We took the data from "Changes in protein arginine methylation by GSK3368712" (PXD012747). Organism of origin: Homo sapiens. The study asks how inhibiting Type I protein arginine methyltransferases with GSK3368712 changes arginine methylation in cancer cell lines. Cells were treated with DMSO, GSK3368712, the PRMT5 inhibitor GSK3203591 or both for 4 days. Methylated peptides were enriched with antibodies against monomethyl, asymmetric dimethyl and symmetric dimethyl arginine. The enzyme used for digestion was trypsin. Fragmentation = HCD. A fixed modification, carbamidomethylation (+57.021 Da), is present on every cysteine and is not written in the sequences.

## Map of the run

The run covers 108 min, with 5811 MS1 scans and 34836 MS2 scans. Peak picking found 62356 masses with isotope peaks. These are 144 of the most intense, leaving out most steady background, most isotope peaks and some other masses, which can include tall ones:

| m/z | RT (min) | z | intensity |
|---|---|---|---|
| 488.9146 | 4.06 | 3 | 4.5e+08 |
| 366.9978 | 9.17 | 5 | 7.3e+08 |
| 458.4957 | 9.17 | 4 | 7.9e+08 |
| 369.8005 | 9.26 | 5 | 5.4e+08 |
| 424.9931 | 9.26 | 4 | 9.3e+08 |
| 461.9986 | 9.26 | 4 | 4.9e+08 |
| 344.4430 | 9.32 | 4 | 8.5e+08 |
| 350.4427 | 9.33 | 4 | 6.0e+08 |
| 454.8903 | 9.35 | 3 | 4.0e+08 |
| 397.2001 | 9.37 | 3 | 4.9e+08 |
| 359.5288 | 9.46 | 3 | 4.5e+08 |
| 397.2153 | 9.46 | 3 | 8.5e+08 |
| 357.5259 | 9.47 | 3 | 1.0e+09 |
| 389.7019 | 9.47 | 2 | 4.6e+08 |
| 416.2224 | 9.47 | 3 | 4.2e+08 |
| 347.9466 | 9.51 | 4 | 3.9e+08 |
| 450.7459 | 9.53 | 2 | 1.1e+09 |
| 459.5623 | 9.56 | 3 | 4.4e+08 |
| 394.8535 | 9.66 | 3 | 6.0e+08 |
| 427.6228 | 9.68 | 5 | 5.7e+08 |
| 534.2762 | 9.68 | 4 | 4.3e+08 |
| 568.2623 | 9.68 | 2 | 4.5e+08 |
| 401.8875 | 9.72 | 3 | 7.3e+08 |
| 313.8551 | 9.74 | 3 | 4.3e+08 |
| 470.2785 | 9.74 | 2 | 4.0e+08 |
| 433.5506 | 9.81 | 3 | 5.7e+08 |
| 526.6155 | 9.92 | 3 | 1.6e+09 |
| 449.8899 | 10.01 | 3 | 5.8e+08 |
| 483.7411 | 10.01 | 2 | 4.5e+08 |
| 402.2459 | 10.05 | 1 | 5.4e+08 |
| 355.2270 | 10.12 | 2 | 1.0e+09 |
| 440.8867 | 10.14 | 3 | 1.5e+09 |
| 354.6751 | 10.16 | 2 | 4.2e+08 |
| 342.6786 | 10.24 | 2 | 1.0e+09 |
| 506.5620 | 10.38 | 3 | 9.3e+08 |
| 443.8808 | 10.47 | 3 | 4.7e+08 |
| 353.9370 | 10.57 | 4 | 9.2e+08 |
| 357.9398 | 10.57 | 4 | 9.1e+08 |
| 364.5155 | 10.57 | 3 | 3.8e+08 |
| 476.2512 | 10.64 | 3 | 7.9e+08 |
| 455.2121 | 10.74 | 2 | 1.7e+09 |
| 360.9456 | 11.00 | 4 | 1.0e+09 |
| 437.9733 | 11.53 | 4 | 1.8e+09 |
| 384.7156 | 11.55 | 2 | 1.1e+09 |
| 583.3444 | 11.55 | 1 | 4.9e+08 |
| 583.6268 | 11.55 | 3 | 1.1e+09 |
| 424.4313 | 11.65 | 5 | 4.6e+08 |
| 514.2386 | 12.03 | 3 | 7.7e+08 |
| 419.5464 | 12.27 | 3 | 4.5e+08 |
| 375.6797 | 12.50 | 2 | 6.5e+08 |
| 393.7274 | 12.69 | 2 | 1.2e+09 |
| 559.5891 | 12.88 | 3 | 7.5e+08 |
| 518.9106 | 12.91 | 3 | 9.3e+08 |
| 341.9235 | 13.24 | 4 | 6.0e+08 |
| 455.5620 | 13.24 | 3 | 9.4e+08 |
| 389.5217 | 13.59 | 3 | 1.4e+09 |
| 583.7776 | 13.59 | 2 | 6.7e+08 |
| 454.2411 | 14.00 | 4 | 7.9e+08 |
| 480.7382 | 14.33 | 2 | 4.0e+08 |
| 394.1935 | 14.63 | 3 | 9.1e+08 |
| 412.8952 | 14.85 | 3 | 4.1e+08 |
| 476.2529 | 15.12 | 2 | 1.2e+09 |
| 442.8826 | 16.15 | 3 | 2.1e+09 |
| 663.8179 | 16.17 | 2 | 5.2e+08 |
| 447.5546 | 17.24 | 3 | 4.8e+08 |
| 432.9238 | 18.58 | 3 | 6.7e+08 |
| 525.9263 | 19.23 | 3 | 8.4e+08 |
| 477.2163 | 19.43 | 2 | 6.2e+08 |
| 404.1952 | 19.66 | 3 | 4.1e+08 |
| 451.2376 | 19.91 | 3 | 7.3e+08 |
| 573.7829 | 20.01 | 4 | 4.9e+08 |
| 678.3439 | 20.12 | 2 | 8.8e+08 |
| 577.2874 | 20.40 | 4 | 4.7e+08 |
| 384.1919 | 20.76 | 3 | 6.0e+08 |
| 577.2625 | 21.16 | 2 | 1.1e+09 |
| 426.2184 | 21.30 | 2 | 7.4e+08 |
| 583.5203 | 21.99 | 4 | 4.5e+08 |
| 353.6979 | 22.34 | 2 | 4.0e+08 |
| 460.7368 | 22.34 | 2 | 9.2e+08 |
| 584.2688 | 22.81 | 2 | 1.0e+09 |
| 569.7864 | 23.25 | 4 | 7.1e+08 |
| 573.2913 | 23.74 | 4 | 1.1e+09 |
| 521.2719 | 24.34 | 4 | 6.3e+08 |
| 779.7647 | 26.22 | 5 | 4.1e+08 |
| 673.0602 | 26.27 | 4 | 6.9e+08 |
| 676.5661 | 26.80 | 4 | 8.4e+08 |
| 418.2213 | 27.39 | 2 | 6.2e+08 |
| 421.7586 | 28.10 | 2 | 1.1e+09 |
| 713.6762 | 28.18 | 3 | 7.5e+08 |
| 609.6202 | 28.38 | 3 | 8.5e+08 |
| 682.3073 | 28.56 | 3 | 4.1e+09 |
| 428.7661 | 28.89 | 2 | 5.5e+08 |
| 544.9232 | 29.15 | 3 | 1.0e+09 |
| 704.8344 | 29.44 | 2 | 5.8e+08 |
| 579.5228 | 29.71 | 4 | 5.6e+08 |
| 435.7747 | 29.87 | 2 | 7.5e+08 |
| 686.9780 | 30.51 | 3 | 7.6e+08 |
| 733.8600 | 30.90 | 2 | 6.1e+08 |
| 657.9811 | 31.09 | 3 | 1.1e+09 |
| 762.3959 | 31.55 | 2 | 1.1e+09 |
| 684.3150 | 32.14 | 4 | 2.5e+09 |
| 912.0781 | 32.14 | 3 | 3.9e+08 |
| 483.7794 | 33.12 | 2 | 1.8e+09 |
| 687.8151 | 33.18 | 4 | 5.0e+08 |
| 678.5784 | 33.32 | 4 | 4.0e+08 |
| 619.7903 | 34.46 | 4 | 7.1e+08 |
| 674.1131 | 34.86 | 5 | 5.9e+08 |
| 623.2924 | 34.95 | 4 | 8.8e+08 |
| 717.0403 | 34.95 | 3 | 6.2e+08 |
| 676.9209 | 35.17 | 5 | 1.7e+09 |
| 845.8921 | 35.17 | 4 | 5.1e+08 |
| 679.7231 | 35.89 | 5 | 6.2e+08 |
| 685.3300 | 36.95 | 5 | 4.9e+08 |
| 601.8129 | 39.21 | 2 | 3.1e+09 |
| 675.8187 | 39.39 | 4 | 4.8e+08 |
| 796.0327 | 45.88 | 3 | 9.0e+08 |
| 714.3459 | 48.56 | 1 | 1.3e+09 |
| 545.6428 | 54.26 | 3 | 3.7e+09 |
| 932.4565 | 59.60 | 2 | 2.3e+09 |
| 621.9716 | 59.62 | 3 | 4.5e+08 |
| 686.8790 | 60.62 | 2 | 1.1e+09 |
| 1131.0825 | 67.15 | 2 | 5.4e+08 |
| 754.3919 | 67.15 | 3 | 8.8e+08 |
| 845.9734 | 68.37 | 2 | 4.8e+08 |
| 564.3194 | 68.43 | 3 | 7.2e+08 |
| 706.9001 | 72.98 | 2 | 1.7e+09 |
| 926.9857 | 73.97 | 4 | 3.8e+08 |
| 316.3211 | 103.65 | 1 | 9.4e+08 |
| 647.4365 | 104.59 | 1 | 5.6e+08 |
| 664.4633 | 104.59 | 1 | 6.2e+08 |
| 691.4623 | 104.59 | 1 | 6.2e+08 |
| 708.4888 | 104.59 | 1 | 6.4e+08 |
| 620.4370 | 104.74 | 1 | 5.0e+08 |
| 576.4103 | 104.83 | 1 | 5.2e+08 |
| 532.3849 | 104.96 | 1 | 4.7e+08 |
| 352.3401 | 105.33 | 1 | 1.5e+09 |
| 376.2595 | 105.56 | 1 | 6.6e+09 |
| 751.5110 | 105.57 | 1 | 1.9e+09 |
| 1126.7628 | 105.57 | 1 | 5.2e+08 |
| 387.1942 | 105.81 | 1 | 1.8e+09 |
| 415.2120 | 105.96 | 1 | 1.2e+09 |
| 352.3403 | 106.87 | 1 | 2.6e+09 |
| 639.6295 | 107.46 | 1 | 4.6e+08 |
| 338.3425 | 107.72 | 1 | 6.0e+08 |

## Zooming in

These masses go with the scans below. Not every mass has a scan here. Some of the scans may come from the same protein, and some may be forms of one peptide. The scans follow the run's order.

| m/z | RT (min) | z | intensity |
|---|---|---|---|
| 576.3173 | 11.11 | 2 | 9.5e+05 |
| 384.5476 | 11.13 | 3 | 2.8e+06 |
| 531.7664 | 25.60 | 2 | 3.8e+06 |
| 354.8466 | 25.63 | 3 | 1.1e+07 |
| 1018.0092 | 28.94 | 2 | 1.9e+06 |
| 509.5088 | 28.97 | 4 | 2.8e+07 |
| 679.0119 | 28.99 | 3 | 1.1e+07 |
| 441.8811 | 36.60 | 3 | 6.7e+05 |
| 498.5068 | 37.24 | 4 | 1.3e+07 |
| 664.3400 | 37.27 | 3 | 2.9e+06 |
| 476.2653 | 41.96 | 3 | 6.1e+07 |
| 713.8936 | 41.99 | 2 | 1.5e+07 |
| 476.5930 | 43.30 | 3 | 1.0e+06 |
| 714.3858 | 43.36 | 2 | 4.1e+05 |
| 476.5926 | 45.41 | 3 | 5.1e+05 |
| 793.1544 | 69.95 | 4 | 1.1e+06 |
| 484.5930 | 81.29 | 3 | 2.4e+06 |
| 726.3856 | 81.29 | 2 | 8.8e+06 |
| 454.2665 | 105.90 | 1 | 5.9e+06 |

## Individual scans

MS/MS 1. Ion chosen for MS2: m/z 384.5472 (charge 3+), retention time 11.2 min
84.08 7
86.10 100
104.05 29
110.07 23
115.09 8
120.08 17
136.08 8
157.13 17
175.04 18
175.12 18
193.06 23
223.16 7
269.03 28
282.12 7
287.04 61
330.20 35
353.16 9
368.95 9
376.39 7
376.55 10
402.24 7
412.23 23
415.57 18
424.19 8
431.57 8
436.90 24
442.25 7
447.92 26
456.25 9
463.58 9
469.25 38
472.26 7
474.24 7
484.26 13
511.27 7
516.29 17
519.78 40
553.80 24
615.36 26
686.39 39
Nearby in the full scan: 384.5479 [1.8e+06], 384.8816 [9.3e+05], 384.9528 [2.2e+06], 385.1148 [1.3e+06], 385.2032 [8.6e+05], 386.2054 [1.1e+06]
Ion assignments: 175.12 is y1 +R, 402.24 is y4 +GVA, 516.29 is y5 +N, 615.36 is y6 +V, 686.39 is y7 +A, 412.23 is y8^2+ +H, 484.26 is y10^2+ +GS, 519.78 is y11^2+ +A, 157.13 is a2, 282.12 is int. GSH, 353.16 is int. AGSH, 86.10 is imm(L/I), 110.07 is imm(H)
Ranked matches: {"IAGSHAVNGVAR": "confident, 99%"}

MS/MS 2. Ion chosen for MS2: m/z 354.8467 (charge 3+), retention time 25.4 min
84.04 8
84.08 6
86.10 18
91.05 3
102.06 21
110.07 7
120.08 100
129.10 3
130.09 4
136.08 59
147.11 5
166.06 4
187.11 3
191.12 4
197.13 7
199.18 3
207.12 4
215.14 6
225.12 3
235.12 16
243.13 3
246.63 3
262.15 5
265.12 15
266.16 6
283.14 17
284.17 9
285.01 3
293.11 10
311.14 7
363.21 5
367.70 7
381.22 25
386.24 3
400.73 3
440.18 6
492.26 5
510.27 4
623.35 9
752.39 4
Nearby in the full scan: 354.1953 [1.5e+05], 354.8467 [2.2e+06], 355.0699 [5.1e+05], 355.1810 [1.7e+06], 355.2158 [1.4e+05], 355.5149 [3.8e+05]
Ion assignments: 147.11 is y1 +K, 284.17 is y2 +H, 381.22 is y3 +P, 191.12 is y3^2+, 510.27 is y4 +E, 623.35 is y5 +L, 752.39 is y6 +E, 311.14 is b2 +FY, 440.18 is b3 +E, 129.10 is y1-H2O, 130.09 is y1-NH3, 266.16 is y2-H2O, 363.21 is y3-H2O, 492.26 is y4-H2O, 246.63 is y4-H2O^2+, 367.70 is y6-H2O^2+, 283.14 is a2, 207.12 is int. PH-CO, 215.14 is int. EL-CO, 225.12 is int. EL-H2O, 235.12 is int. PH, 243.13 is int. EL, 265.12 is int. YE-CO, 293.11 is int. YE, 84.04 is imm(E-H2O), 84.08 is imm(K-NH3), 86.10 is imm(L/I), 102.06 is imm(E), 110.07 is imm(H), 120.08 is imm(F), 136.08 is imm(Y)
Ranked matches: {"FYELEPHK": "confident, 99%"}

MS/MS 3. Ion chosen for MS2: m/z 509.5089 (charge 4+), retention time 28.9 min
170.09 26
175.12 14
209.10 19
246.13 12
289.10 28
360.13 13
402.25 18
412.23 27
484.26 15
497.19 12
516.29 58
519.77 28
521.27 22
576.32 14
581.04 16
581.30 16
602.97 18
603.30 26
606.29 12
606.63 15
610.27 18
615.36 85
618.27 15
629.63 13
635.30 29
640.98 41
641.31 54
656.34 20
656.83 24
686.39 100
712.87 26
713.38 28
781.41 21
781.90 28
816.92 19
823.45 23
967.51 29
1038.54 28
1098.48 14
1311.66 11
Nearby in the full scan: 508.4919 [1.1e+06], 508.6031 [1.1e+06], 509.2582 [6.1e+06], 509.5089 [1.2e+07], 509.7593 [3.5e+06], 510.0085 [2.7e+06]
Compared with scan 1, this peptide measures about 883.39 Da heavier. The peaks in common include that scan's y1, y4, y5, y6, y7, y8^2+, y10^2+ and y11^2+.
Ion assignments: 175.12 is y1 +R, 402.25 is y4 +GVA, 516.29 is y5 +N, 615.36 is y6 +V, 686.39 is y7 +A, 823.45 is y8 +H, 412.23 is y8^2+, 967.51 is y10 +GS, 484.26 is y10^2+, 1038.54 is y11 +A, 519.77 is y11^2+, 576.32 is y12^2+ +I, 1311.66 is y13 +C, 712.87 is y14^2+ +L, 781.41 is y15^2+ +H, 521.27 is y15^3+, 816.92 is y16^2+ +A, 209.10 is int. AH, 713.38 is y14^2+ M+1, 781.90 is y15^2+ M+1
Ranked matches: {"[Dimethyl]-INM[Oxidation]AHLCIAGSHAVNGVAR": "probable, 90%"}

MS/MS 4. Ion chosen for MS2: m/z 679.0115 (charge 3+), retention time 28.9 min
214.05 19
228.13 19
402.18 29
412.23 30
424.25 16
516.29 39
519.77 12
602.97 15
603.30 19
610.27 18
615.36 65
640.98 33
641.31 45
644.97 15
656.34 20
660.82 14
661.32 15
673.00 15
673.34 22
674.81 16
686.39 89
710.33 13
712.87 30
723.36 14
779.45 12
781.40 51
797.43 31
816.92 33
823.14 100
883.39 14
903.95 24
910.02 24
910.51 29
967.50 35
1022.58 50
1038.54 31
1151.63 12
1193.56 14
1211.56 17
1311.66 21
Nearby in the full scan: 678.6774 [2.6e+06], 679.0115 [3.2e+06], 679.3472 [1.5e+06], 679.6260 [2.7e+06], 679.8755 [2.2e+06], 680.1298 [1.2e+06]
Same neutral mass as scan 3, at another charge and at about the same time. Shared peaks include that scan's y8^2+, y10, y11, y11^2+, y13, y14^2+, y15^2+ and y16^2+.
Ion assignments: 516.29 is y5, 615.36 is y6 +V, 686.39 is y7 +A, 412.23 is y8^2+ +H, 967.50 is y10 +GS, 1038.54 is y11 +A, 519.77 is y11^2+, 1151.63 is y12 +I, 1311.66 is y13 +C, 656.34 is y13^2+, 712.87 is y14^2+ +L, 781.40 is y15^2+ +H, 816.92 is y16^2+ +A, 673.34 is precursor-NH3^3+, 228.13 is int. GVA, 402.18 is int. CIAG
Ranked matches: {"[Dimethyl]-INM[Oxidation]AHLCIAGSHAVNGVAR": "probable, 90%"}

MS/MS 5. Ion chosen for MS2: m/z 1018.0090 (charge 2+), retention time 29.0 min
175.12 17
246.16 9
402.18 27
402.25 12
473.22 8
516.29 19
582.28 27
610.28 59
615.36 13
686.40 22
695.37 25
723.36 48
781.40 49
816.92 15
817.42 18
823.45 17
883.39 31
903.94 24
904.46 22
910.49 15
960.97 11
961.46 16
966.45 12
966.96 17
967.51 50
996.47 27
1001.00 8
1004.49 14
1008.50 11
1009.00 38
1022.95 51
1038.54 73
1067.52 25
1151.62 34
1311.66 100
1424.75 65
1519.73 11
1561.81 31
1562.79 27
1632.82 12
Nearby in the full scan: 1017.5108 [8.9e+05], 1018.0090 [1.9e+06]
Same neutral mass as scan 3, at another charge and at about the same time. Shared peaks include that scan's y6, y7, y8, y10, y11, y13, y15^2+ and y16^2+.
Ion assignments: 175.12 is y1 +R, 246.16 is y2 +A, 402.25 is y4 +GV, 516.29 is y5 +N, 615.36 is y6 +V, 686.40 is y7 +A, 823.45 is y8 +H, 910.49 is y9 +S, 967.51 is y10 +G, 1038.54 is y11 +A, 1151.62 is y12 +I, 1311.66 is y13 +C, 1424.75 is y14 +L, 1561.81 is y15 +H, 781.40 is y15^2+, 816.92 is y16^2+ +A, 402.18 is int. CIAG, 817.42 is y16^2+ M+1
Ranked matches: {"[Dimethyl]-INM[Oxidation]AHLCIAGSHAVNGVAR": "probable, 90%"}

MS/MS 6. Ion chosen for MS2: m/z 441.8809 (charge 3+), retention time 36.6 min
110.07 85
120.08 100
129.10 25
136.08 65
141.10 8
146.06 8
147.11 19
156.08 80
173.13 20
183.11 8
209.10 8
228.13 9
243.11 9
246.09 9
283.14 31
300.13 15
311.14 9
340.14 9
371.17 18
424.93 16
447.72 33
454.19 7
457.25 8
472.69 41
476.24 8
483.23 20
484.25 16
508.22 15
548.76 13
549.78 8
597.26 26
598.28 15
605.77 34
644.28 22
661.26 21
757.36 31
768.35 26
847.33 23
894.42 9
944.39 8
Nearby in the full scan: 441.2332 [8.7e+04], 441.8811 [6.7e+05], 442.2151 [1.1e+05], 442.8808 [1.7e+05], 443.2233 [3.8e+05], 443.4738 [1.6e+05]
Ion assignments: 156.08 is y1 +H, 243.11 is y2 +S, 300.13 is y3 +G, 371.17 is y4 +A, 484.25 is y5 +I, 644.28 is y6 +C, 757.36 is y7 +L, 894.42 is y8 +H, 447.72 is y8^2+, 483.23 is y9^2+ +A, 548.76 is y10^2+ +M, 605.77 is y11^2+ +N, 228.13 is b2 +IN, 597.26 is y11-NH3^2+, 209.10 is int. AH, 246.09 is int. NM, 340.14 is int. MAH, 454.19 is int. NMAH, 110.07 is imm(H)
Ranked matches: {"INMAHLCIAGSH": "confident, 99%"}

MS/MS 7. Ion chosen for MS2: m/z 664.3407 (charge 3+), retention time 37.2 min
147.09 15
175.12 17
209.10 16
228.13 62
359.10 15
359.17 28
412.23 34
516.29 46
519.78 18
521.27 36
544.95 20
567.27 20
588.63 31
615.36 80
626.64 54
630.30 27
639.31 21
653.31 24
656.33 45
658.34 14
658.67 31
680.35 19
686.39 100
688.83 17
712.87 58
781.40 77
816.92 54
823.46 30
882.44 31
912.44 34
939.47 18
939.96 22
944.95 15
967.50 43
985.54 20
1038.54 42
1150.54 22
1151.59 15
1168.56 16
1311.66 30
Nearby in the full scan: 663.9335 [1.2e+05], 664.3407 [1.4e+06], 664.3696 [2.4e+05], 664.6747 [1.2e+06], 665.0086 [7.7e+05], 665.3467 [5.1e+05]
Compared with scan 6, this peptide measures about 667.38 Da heavier. Shared peaks include scan 6's b2. Shifted by that mass, divided by the ion's charge: scan 6's y1 to 823.46 (y8 here), y3 to 967.50 (y10 here), y4 to 1038.54 (y11 here), y6 to 1311.66 (y13 here), y8^2+ to 781.40 (y15^2+ here).
Ion assignments: 175.12 is y1 +R, 516.29 is y5, 615.36 is y6 +V, 686.39 is y7 +A, 823.46 is y8 +H, 412.23 is y8^2+, 967.50 is y10 +GS, 1038.54 is y11 +A, 519.78 is y11^2+, 1311.66 is y13 +CI, 656.33 is y13^2+, 712.87 is y14^2+ +L, 781.40 is y15^2+ +H, 816.92 is y16^2+ +A, 882.44 is y17^2+ +M, 588.63 is y17^3+, 939.47 is y18^2+ +N, 626.64 is y18^3+, 228.13 is b2 +IN, 359.17 is b3 +M, 567.27 is b5 +AH, 680.35 is b6 +L, 1168.56 is b11, 653.31 is b12^2+ +H, 688.83 is b13^2+ +A, 1150.54 is b11-H2O, 658.34 is precursor-H2O^3+, 658.67 is precursor-NH3^3+, 209.10 is int. AH, 939.96 is y18^2+ M+1
Ranked matches: {"INMAHLCIAGSHAVNGVAR": "confident, 99%"}

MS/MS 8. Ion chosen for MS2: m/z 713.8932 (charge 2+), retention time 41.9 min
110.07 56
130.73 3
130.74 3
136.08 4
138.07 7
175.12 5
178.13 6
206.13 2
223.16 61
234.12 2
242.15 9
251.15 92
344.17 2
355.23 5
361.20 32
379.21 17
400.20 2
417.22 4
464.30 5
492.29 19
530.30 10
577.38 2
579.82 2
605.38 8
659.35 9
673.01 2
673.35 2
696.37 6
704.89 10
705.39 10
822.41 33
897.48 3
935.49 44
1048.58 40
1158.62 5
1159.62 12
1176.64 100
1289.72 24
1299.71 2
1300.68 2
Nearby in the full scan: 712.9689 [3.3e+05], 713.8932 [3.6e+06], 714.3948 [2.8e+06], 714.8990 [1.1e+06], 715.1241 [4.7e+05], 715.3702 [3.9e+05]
Ion assignments: 175.12 is y1 +R, 417.22 is y3 +NQ, 530.30 is y4 +I, 659.35 is y5 +E, 822.41 is y6 +Y, 935.49 is y7 +I, 1048.58 is y8 +I, 1176.64 is y9 +Q, 1289.72 is y10 +L, 251.15 is b2 +HL, 379.21 is b3 +Q, 492.29 is b4 +I, 605.38 is b5 +I, 897.48 is b7 +YE, 400.20 is y3-NH3, 1158.62 is y9-H2O, 1159.62 is y9-NH3, 579.82 is y9-H2O^2+, 361.20 is b3-H2O, 223.16 is a2, 464.30 is a4, 577.38 is a5, 704.89 is precursor-H2O^2+, 705.39 is precursor-NH3^2+, 242.15 is int. LQ, 355.23 is int. LQI, 110.07 is imm(H), 136.08 is imm(Y)
Ranked matches: {"HLQIIYEINQR": "confident, 99%"}

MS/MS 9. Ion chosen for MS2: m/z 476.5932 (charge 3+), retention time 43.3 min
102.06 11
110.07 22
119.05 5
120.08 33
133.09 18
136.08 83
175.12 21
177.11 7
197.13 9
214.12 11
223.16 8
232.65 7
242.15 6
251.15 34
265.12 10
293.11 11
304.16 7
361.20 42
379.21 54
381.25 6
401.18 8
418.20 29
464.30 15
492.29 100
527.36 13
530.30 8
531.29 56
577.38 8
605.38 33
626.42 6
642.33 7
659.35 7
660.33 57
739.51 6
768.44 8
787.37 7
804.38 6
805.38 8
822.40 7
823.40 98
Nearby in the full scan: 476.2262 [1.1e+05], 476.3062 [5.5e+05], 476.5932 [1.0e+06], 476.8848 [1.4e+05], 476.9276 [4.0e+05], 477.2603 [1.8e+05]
Relative to scan 8, this peptide measures about 0.99 Da heavier. Recurring here: that scan's b2, b3, b4, b5 and y1. Shifted by that mass: that scan's y3 to 418.20, y4 to 531.29, y5 to 660.33, y6 to 823.40.
Ion assignments: 175.12 is y1 +R, 304.16 is y2 +Q[Deamidated], 418.20 is y3 +N, 531.29 is y4 +I, 660.33 is y5 +E, 823.40 is y6 +Y, 251.15 is b2 +HL, 379.21 is b3 +Q, 492.29 is b4 +I, 605.38 is b5 +I, 768.44 is b6 +Y, 401.18 is y3-NH3, 642.33 is y5-H2O, 805.38 is y6-H2O, 361.20 is b3-H2O, 223.16 is a2, 464.30 is a4, 577.38 is a5, 242.15 is int. LQ, 265.12 is int. YE-CO, 293.11 is int. YE, 102.06 is imm(E), 110.07 is imm(H), 136.08 is imm(Y)
Ranked matches: {"HLQIIYEINQ[Deamidated]R": "confident, 98%"}

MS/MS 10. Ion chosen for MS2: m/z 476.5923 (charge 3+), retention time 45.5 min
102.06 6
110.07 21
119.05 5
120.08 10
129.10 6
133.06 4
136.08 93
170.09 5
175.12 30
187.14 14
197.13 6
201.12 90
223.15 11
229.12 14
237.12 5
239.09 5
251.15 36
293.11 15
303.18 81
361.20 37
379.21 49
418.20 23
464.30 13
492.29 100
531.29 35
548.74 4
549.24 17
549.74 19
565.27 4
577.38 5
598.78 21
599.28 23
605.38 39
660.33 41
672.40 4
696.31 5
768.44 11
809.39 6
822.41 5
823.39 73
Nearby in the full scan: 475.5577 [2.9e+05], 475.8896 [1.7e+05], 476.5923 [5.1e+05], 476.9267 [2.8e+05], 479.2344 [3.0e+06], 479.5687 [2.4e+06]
The same precursor as scan 9, but 2 min later. A modification may sit on another residue here, which would move the fragments between the two sites. Shared peaks include that scan's b4, b5, b6, y1, y3, y4, y5 and y6.
Ion assignments: 175.12 is y1 +R, 303.18 is y2 +Q, 418.20 is y3 +N[Deamidated], 531.29 is y4 +I, 660.33 is y5 +E, 823.39 is y6 +Y, 251.15 is b2 +HL, 379.21 is b3 +Q, 492.29 is b4 +I, 605.38 is b5 +I, 768.44 is b6 +Y, 361.20 is b3-H2O, 223.15 is a2, 464.30 is a4, 577.38 is a5, 201.12 is int. IN[Deamidated]-CO, 229.12 is int. IN[Deamidated], 293.11 is int. YE, 102.06 is imm(E), 110.07 is imm(H), 136.08 is imm(Y)
Ranked matches: {"HLQIIYEIN[Deamidated]QR": "probable, 95%"}

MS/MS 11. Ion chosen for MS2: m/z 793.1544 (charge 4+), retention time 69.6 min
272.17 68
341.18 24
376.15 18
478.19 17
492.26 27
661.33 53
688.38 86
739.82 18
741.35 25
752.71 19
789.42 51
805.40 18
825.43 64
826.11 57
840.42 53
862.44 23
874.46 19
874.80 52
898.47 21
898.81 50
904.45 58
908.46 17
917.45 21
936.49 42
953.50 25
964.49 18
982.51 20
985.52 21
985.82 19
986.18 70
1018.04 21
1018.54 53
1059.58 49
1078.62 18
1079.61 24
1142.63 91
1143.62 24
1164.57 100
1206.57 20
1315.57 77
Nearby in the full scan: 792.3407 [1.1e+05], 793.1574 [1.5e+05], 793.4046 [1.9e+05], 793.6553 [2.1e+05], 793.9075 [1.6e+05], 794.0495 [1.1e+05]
Ion assignments: 661.33 is y5, 1142.63 is y10, 805.40 is y14^2+, 982.51 is y17^2+ +IQL, 1018.04 is y18^2+ +A, 825.43 is y22^3+, 874.46 is y23^3+ +F, 936.49 is y25^3+ +DA, 985.52 is y26^3+ +F, 478.19 is b4, 1206.57 is b11, 1078.62 is y10-CH4SO, 917.45 is y16-NH3^2+, 341.18 is int. PDK, 874.80 is y23^3+ M+1
Ranked matches: {"TNFDAFPDKVAIQLNDTHPSLAIPELM[Oxidation]R": "possible, 40%"}

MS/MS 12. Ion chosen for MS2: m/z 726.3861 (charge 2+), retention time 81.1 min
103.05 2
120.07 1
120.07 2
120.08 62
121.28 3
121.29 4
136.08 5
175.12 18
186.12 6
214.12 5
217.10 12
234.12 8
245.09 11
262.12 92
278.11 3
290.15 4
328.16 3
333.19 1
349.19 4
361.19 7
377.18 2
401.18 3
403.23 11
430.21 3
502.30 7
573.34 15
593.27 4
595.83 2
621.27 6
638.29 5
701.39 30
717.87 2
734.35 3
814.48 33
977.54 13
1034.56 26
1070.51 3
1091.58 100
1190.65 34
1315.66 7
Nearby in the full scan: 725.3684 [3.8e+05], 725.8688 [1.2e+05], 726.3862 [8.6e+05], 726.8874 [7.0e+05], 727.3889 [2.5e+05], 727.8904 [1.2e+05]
Ion assignments: 175.12 is y1 +R, 290.15 is y2 +D, 403.23 is y3 +L, 502.30 is y4 +V, 573.34 is y5 +A, 701.39 is y6 +Q, 814.48 is y7 +I, 977.54 is y8 +Y, 1034.56 is y9 +G, 1091.58 is y10 +G, 1190.65 is y11 +V, 595.83 is y11^2+, 262.12 is b2 +FN, 361.19 is b3 +V, 638.29 is b6 +GGY, 245.09 is b2-NH3, 401.18 is b4-NH3, 621.27 is b6-NH3, 734.35 is b7-NH3, 234.12 is a2, 333.19 is a3, 717.87 is precursor-NH3^2+, 186.12 is int. NV-CO, 214.12 is int. NV, 278.11 is int. GGY, 377.18 is int. VGGY, 120.08 is imm(F), 136.08 is imm(Y)
Ranked matches: {"FNVGGYIQAVLDR": "confident, 99%"}

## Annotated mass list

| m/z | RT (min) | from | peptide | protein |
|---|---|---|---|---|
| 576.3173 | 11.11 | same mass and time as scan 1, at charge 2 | IAGSHAVNGVAR | PYGM of Oryctolagus cuniculus, a contaminant |
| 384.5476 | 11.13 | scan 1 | IAGSHAVNGVAR | PYGM of Oryctolagus cuniculus, a contaminant |
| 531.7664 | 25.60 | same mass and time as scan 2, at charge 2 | FYELEPHK | PYGM of Oryctolagus cuniculus, a contaminant |
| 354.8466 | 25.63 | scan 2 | FYELEPHK | PYGM of Oryctolagus cuniculus, a contaminant |
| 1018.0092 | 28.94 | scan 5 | [Dimethyl]-INM[Oxidation]AHLCIAGSHAVNGVAR | PYGM of Oryctolagus cuniculus, a contaminant |
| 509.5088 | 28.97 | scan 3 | [Dimethyl]-INM[Oxidation]AHLCIAGSHAVNGVAR | PYGM of Oryctolagus cuniculus, a contaminant |
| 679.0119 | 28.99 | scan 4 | [Dimethyl]-INM[Oxidation]AHLCIAGSHAVNGVAR | PYGM of Oryctolagus cuniculus, a contaminant |
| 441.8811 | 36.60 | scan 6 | INMAHLCIAGSH | PYGM of Oryctolagus cuniculus, a contaminant |
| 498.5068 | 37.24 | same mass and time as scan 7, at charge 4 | INMAHLCIAGSHAVNGVAR | PYGM of Oryctolagus cuniculus, a contaminant |
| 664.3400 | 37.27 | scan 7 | INMAHLCIAGSHAVNGVAR | PYGM of Oryctolagus cuniculus, a contaminant |
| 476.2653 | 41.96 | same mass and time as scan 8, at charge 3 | HLQIIYEINQR | PYGM of Oryctolagus cuniculus, a contaminant |
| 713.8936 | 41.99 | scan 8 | HLQIIYEINQR | PYGM of Oryctolagus cuniculus, a contaminant |
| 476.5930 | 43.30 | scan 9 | HLQIIYEINQ[Deamidated]R | PYGM of Oryctolagus cuniculus, a contaminant |
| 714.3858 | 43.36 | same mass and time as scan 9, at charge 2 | HLQIIYEINQ[Deamidated]R | PYGM of Oryctolagus cuniculus, a contaminant |
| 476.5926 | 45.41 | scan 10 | HLQIIYEIN[Deamidated]QR | PYGM of Oryctolagus cuniculus, a contaminant |
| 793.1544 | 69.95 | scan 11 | TNFDAFPDKVAIQLNDTHPSLAIPELM[Oxidation]R (only a guess) | PYGM of Oryctolagus cuniculus, a contaminant, if the peptide is right |
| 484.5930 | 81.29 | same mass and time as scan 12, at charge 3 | FNVGGYIQAVLDR | PYGM of Oryctolagus cuniculus, a contaminant |
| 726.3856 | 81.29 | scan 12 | FNVGGYIQAVLDR | PYGM of Oryctolagus cuniculus, a contaminant |
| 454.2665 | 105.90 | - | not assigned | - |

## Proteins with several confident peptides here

- Scans 1, 2, 3, 4, 5, 6, 7, 8, 9, 10 and 12: 6 peptides of Glycogen phosphorylase, muscle form (PYGM, P00489, Oryctolagus cuniculus), a common contaminant. These scans cover residues 258-270, 400-410, 440-458 and 472-479 of its 843 residues. Scan 11 may belong here too.